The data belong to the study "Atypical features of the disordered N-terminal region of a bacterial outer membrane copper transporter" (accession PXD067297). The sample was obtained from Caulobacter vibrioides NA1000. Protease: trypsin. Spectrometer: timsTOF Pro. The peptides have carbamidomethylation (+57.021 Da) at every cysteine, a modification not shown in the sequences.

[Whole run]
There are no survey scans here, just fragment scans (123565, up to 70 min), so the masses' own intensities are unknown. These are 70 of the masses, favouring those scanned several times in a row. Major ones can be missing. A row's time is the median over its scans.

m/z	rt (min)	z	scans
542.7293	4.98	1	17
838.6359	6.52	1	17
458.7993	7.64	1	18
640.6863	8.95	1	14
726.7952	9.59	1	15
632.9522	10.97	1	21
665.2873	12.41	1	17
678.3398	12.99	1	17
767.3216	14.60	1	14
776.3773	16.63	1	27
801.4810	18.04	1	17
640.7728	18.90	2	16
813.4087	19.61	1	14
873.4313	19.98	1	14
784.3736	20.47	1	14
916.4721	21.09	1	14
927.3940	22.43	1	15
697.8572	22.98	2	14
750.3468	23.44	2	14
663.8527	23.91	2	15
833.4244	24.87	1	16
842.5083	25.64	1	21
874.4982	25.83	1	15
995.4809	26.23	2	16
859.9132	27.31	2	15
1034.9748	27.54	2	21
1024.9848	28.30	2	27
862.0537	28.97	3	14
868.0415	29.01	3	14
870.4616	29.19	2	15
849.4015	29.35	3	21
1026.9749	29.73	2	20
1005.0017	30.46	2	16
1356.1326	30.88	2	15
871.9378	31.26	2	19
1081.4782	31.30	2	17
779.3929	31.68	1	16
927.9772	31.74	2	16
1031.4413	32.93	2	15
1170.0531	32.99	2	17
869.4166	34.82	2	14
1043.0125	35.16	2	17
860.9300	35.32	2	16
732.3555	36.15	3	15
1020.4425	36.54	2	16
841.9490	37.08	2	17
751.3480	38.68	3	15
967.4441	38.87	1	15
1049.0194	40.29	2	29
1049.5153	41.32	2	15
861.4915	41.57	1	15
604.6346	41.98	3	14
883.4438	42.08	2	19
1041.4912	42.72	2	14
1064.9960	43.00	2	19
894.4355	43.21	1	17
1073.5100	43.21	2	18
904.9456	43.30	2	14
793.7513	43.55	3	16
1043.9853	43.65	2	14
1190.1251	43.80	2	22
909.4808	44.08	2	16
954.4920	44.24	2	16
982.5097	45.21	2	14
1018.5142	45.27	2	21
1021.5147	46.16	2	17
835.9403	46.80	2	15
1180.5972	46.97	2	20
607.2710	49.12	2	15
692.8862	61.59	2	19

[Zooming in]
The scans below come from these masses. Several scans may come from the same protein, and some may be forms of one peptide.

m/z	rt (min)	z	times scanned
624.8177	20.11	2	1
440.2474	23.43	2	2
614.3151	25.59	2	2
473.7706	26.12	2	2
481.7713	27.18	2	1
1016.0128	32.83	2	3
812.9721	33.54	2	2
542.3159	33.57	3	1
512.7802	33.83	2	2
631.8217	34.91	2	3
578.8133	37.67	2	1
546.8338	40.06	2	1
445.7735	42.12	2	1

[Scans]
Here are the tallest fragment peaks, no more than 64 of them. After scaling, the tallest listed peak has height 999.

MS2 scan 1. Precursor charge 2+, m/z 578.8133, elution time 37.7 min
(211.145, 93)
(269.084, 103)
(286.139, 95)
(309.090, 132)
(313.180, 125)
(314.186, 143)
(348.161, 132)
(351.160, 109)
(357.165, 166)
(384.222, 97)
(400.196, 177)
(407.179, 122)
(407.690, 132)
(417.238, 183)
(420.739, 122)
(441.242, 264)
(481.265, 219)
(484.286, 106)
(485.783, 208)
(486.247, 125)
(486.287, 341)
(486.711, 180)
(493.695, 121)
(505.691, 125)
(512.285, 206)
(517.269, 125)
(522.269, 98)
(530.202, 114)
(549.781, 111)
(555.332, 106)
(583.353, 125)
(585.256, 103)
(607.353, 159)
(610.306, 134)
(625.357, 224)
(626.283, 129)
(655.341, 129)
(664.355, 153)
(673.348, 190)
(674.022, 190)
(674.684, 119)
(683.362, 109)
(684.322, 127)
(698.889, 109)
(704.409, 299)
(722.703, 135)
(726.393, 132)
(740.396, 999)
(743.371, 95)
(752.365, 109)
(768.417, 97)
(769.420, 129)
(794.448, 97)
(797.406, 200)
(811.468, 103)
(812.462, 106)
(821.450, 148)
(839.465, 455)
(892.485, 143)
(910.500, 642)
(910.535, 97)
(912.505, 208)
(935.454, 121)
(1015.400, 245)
Identified fragments:
  417.238 y4
  384.222 b5
  441.242 b6
  512.285 b7
  625.357 b8
  740.396 b9
  839.465 b10
  910.500 b11
  607.353 b8-H2O
  821.450 b10-H2O
  892.485 b11-H2O
  484.286 a7
  811.468 a10
  286.139 int DVA
Best match: LAAGAGALDVAVE
How sure: very strong

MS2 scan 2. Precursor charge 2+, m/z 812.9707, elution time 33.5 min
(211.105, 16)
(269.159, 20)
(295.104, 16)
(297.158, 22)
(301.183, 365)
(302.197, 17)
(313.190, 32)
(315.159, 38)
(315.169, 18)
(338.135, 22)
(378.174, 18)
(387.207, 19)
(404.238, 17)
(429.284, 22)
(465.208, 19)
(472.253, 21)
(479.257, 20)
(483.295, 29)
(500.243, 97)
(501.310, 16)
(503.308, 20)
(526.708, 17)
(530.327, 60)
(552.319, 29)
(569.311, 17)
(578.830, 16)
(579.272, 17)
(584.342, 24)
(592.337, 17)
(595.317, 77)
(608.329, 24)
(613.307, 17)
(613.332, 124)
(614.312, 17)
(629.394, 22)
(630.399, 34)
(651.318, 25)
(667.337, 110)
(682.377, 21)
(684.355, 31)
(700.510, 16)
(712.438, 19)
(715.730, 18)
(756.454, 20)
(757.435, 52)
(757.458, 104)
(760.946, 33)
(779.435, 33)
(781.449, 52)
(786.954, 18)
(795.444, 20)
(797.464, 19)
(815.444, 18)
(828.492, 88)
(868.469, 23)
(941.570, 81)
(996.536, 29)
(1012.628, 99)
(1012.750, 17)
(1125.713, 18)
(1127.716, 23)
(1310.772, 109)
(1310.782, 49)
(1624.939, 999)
Identified fragments:
  301.183 y3
  429.284 y4
  530.327 y5
  629.394 y6
  757.458 y7
  828.492 y8
  941.570 y9
  1012.628 y10
  1125.713 y11
  1310.782 y13
  712.438 y14(2+)
  315.169 b3
  500.243 b5
  613.332 b6
  684.355 b7
  797.464 b8
  996.536 b10
  297.158 b3-H2O
  595.317 b6-H2O
  667.337 b7-NH3
  779.435 b8-H2O
  472.253 a5
  1624.939 prec
  313.190 int QIA
Best match: NSLGQIALAQVTKPGK
How sure: very strong

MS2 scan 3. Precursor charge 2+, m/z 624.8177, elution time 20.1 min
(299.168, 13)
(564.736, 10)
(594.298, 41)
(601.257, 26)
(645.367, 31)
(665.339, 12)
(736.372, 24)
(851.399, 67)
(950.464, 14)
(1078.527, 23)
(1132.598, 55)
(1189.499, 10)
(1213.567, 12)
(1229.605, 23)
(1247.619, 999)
Identified fragments:
  594.298 y5
  665.339 y6
  736.372 y7
  851.399 y8
  950.464 y9
  1078.527 y11
  299.168 b4
Best match: VAGAVDAAGQAYR
How sure: strong

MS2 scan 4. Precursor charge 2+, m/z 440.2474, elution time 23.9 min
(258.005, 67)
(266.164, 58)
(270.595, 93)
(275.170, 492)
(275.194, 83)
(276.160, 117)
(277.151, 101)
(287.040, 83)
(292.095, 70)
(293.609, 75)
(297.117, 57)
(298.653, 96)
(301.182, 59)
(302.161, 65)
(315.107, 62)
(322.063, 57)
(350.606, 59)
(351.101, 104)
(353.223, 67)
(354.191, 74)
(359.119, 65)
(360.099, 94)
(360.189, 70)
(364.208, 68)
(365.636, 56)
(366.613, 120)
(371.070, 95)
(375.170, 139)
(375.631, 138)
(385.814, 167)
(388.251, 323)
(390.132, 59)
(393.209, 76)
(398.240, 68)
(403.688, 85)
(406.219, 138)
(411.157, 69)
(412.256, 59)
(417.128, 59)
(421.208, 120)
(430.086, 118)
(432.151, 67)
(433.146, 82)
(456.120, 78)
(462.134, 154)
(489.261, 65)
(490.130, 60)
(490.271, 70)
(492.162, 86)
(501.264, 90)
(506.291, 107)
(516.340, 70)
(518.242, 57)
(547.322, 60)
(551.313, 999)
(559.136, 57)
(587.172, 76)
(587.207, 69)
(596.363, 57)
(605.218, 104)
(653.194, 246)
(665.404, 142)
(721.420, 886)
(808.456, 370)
Identified fragments:
  275.170 y3
  388.251 y4
  551.313 y5
  276.160 y5(2+)
  721.420 y7
  808.456 y8
  421.208 int SGLY
Best match: ASGLYIAGK
How sure: very strong

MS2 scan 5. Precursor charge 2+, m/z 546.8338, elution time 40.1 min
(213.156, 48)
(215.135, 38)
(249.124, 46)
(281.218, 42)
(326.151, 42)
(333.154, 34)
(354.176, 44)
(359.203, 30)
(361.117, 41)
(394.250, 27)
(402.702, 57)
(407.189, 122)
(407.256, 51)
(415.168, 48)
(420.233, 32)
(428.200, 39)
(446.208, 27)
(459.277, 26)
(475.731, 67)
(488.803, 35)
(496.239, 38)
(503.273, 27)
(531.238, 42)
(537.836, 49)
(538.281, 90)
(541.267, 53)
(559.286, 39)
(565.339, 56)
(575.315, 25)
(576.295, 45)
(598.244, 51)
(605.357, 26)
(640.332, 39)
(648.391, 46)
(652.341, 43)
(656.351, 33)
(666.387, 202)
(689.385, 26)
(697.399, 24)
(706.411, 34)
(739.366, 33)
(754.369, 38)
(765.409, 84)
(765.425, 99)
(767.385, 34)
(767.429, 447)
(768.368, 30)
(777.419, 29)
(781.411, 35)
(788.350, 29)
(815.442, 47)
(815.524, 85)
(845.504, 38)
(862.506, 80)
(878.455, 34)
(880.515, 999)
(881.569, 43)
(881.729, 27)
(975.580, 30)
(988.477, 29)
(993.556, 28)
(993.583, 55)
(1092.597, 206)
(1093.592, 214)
Identified fragments:
  565.339 y5
  666.387 y6
  767.429 y7
  880.515 y8
  993.583 y9
  213.156 b2
  862.506 y8-H2O
  975.580 y9-H2O
  537.836 prec-H2O(2+)
  249.124 int TF
Best match: VILTTGTFLK
How sure: very strong

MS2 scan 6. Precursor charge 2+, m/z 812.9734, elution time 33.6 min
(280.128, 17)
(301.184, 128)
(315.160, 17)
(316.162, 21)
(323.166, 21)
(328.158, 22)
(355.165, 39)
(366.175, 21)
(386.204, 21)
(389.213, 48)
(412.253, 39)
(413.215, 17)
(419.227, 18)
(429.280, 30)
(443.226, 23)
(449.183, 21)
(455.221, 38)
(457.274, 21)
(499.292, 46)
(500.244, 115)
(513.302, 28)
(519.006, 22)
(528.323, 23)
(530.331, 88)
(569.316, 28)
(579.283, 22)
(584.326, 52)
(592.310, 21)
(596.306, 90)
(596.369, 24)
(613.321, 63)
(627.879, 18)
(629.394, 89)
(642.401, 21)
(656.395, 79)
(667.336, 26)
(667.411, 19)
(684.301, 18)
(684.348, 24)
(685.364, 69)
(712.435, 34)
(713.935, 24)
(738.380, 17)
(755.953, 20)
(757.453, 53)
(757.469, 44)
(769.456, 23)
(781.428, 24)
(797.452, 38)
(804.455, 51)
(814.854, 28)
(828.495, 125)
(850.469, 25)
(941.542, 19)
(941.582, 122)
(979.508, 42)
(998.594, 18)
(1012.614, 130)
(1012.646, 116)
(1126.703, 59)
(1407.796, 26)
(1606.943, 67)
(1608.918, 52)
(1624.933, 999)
The same precursor as scan 2 and at about the same time. The peaks in common include that scan's y4, y5, y6, y7, y8, y9, y10 and y14(2+).
Identified fragments:
  301.184 y3
  429.280 y4
  530.331 y5
  629.394 y6
  757.453 y7
  828.495 y8
  941.582 y9
  1012.614 y10
  712.435 y14(2+)
  755.953 y15(2+)
  315.160 b3
  500.244 b5
  613.321 b6
  797.452 b8
  412.253 y4-NH3
  513.302 y5-NH3
  355.165 b4-NH3
  596.306 b6-NH3
  667.336 b7-NH3
  850.469 b9-H2O
  979.508 b10-NH3
  769.456 a8
  804.455 prec-NH3(2+)
  1624.933 prec
  386.204 int SLGQ
  457.274 int QVTK
Best match: NSLGQIALAQVTKPGK
How sure: very strong

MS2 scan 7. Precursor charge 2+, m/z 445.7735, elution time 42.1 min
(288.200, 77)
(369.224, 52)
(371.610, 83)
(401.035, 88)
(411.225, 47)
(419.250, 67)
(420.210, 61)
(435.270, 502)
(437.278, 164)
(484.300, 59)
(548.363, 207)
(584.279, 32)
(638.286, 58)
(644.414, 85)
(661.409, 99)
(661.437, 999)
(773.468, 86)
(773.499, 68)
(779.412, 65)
Identified fragments:
  288.200 y2
  435.270 y3
  548.363 y4
  661.437 y5
  644.414 y5-NH3
Best match: TQLLFLR
How sure: very strong

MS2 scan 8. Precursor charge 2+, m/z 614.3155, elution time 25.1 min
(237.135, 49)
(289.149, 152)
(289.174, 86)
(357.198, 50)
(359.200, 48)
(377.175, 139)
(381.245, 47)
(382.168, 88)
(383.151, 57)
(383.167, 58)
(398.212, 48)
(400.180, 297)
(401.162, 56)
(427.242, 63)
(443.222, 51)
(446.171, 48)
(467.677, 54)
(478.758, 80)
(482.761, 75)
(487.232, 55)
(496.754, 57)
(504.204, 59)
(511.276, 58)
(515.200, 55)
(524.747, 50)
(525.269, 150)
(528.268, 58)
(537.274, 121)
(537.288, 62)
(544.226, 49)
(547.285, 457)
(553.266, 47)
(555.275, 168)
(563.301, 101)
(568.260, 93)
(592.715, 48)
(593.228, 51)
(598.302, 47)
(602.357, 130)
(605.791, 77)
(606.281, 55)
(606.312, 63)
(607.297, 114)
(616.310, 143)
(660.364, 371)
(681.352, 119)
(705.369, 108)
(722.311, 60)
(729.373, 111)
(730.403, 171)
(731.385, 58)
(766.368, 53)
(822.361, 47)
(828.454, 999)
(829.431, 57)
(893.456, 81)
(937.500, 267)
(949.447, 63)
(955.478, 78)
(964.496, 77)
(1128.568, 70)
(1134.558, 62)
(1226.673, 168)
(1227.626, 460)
Identified fragments:
  377.175 y3
  547.285 y5
  660.364 y6
  828.454 y8
  478.758 y9(2+)
  1128.568 y11
  400.180 b4
  681.352 b7
  357.198 y7-H2O(2+)
  382.168 b4-H2O
  383.151 b4-NH3
  1227.626 prec
Best match: VGDQPAIGLSDR
How sure: very strong

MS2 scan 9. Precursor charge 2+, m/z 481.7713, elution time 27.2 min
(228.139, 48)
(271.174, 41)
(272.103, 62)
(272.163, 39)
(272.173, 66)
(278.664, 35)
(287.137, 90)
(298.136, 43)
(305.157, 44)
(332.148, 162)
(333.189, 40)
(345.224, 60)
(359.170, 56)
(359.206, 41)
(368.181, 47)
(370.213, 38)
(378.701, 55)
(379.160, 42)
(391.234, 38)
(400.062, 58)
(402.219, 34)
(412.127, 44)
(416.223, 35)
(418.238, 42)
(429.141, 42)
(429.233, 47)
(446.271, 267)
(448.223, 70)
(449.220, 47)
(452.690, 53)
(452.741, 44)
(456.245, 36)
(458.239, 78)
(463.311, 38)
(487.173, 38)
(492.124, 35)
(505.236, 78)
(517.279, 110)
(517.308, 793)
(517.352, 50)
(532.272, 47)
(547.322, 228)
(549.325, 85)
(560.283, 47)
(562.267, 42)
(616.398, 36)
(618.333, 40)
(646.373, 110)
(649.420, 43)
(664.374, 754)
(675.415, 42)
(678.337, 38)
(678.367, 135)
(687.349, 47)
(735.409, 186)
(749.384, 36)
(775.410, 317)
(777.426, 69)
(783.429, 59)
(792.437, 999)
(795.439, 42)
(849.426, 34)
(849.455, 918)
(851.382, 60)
Identified fragments:
  345.224 y3
  446.271 y4
  517.308 y5
  664.374 y6
  735.409 y7
  792.437 y8
  849.455 y9
  517.279 b6
  618.333 b7
  646.373 y6-H2O
  359.206 y7-H2O(2+)
  775.410 y8-NH3
  416.223 y9-H2O(2+)
Best match: LGGAFATVAR
How sure: very strong

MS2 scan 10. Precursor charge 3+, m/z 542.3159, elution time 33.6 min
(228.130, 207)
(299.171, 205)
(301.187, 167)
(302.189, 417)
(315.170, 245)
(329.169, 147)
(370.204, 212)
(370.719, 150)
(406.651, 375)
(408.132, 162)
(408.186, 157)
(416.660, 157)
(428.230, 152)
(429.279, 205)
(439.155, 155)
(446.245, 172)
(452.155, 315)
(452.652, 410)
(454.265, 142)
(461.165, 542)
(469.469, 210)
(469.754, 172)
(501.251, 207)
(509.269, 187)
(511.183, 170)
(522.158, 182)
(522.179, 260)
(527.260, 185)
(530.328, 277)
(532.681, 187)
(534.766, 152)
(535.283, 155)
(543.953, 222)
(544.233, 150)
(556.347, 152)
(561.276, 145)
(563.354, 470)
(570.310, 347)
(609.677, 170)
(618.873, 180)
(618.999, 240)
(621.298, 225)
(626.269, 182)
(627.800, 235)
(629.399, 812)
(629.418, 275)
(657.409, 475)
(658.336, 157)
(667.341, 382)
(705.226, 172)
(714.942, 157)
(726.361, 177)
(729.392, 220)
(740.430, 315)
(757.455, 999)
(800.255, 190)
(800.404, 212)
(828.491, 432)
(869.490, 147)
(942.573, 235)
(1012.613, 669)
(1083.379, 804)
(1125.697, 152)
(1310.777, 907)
The same neutral mass as scan 2, in a different charge state and at about the same time. Shared peaks include scan 2's y4, y5, y6, y7, y8, y10, y11 and y13.
Identified fragments:
  301.187 y3
  429.279 y4
  530.328 y5
  629.399 y6
  757.455 y7
  828.491 y8
  1012.613 y10
  1125.697 y11
  563.354 y11(2+)
  1310.777 y13
  740.430 y7-NH3
  370.719 y7-NH3(2+)
  618.873 y12-NH3(2+)
  667.341 b7-NH3
  299.171 int LGQ
Best match: NSLGQIALAQVTKPGK
How sure: very strong

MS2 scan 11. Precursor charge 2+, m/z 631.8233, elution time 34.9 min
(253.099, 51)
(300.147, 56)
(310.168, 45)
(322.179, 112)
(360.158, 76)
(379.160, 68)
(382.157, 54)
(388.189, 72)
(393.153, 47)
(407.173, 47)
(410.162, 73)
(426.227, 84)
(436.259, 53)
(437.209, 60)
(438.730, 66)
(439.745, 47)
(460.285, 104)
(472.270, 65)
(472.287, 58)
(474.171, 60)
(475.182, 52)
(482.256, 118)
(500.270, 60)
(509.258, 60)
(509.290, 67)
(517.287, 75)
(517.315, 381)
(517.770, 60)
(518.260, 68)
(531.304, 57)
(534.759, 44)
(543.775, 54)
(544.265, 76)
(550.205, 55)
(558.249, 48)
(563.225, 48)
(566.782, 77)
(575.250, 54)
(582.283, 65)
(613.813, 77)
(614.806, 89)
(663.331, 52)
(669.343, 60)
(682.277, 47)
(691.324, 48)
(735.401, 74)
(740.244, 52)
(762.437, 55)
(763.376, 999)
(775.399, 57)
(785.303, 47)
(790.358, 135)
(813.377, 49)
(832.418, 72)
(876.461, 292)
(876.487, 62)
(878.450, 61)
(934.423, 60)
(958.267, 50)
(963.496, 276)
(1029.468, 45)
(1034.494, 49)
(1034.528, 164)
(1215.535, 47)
Identified fragments:
  460.285 y4
  517.315 y5
  763.376 y7
  876.461 y8
  438.730 y8(2+)
  963.496 y9
  482.256 y9(2+)
  1034.528 y10
  517.770 y10(2+)
  500.270 b5
  509.258 y10-NH3(2+)
  360.158 int LMD
Best match: LDASLMDGATLR
How sure: very strong

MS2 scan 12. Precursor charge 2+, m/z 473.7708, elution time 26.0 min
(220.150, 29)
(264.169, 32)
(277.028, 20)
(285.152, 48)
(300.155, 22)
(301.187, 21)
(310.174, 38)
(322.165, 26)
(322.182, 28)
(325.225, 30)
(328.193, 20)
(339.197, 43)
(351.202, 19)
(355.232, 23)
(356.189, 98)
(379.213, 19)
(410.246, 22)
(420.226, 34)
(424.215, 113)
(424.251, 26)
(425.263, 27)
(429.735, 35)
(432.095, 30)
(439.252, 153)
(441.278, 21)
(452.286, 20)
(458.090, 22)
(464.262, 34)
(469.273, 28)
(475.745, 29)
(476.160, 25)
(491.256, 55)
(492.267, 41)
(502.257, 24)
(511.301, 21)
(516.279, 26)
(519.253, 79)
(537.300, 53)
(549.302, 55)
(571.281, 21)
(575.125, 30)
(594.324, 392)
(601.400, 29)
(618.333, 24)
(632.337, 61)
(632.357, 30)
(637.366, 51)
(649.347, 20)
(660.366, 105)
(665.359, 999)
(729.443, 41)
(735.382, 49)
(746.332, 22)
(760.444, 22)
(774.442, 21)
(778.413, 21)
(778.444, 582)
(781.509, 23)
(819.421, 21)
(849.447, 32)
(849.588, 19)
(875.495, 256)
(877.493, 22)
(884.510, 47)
Identified fragments:
  310.174 y2
  424.215 y3
  537.300 y4
  594.324 y5
  665.359 y6
  778.444 y7
  875.495 y8
  410.246 b5
  637.366 b7
  429.735 y8-NH3(2+)
  264.169 b3-H2O
  285.152 int GLN
  355.232 int IAGL
  356.189 int AGLN
  452.286 int PIAGL
Best match: APIAGLNYK
How sure: very strong

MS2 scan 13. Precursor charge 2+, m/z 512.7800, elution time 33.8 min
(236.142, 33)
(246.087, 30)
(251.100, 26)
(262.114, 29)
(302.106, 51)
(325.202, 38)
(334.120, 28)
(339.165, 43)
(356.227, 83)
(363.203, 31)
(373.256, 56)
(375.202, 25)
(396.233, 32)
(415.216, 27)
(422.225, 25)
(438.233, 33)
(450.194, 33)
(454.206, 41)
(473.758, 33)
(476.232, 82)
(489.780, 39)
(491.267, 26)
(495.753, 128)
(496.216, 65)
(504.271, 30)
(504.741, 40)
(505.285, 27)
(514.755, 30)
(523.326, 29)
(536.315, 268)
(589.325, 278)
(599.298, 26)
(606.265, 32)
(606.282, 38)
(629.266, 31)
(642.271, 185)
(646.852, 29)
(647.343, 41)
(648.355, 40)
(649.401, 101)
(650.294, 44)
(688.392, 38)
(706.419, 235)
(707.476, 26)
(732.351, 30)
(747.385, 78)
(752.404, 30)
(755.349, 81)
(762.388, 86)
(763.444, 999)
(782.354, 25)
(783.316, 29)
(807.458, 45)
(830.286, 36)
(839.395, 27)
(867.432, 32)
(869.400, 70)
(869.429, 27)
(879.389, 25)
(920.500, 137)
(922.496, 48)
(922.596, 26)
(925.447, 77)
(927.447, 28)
Identified fragments:
  373.256 y3
  536.315 y4
  649.401 y5
  325.202 y5(2+)
  706.419 y6
  763.444 y7
  262.114 b2
  356.227 y3-NH3
  302.106 b3-NH3
  504.271 prec-NH3(2+)
  375.202 int FGGI
Best match: NFGGIYVVR
How sure: very strong

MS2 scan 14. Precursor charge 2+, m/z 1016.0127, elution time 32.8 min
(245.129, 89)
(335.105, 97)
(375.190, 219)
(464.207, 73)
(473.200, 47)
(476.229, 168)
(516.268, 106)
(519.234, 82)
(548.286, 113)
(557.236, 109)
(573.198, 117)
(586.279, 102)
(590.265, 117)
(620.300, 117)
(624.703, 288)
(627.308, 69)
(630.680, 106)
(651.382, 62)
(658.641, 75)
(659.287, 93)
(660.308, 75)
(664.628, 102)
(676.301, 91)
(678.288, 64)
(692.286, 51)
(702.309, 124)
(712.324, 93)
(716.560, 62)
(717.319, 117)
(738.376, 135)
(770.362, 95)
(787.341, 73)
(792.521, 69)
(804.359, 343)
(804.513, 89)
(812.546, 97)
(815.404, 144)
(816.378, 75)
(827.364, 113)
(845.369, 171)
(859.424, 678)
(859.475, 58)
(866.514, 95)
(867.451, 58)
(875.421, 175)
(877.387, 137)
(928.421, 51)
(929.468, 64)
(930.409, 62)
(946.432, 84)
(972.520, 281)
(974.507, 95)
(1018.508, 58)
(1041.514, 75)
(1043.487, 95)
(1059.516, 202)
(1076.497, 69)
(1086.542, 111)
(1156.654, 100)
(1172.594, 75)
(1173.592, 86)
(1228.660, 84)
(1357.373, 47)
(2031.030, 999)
Identified fragments:
  859.424 y8
  972.520 y9
  1156.654 y11
  245.129 b2
  676.301 b6
  804.359 b8
  946.432 b10
  1059.516 b11
  1172.594 b12
  787.341 b8-NH3
  928.421 b10-H2O
  1041.514 b11-H2O
  2031.030 prec
  1173.592 b12 M+1
Best match: MLTQSDGAAAILPSQTAAER
How sure: strong

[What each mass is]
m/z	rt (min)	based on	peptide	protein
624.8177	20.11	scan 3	VAGAVDAAGQAYR	mnmG
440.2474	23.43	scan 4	ASGLYIAGK	Isoaspartyl peptidase (A0A0H3C578)
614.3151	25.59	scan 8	VGDQPAIGLSDR	mnmG
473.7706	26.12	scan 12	APIAGLNYK	MutT/nudix family hydrolase (A0A0H3C7B5)
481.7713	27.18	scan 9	LGGAFATVAR	DUF1491 domain-containing protein (A0A0H3C766)
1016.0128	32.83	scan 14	MLTQSDGAAAILPSQTAAER	LPS export ABC transporter periplasmic protein LptC (A0A0H3C7M2)
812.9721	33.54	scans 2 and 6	NSLGQIALAQVTKPGK	MutT/nudix family hydrolase (A0A0H3C7B5)
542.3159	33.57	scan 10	NSLGQIALAQVTKPGK	MutT/nudix family hydrolase (A0A0H3C7B5)
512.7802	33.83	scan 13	NFGGIYVVR	MutT/nudix family hydrolase (A0A0H3C7B5)
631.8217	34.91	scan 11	LDASLMDGATLR	Isoaspartyl peptidase (A0A0H3C578)
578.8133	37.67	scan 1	LAAGAGALDVAVE	Isoaspartyl peptidase (A0A0H3C578)
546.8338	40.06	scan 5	VILTTGTFLK	mnmG
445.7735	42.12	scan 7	TQLLFLR	mnmG

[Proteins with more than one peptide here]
- Scans 1, 4 and 11: 3 peptides of Isoaspartyl peptidase (CCNA_00096, A0A0H3C578). These scans cover residues 40-52, 59-67 and 79-90 of its 292 residues.
- Scans 2, 6, 10, 12 and 13: 3 peptides of MutT/nudix family hydrolase (CCNA_01184, A0A0H3C7B5). These scans cover residues 6-14, 25-40 and 96-104 of its 148 residues.
- Scans 3, 5, 7 and 8: 4 peptides of tRNA uridine 5-carboxymethylaminomethyl modification enzyme MnmG (mnmG, B8GW33). These scans cover residues 133-145, 149-158, 173-184 and 317-323 of its 618 residues.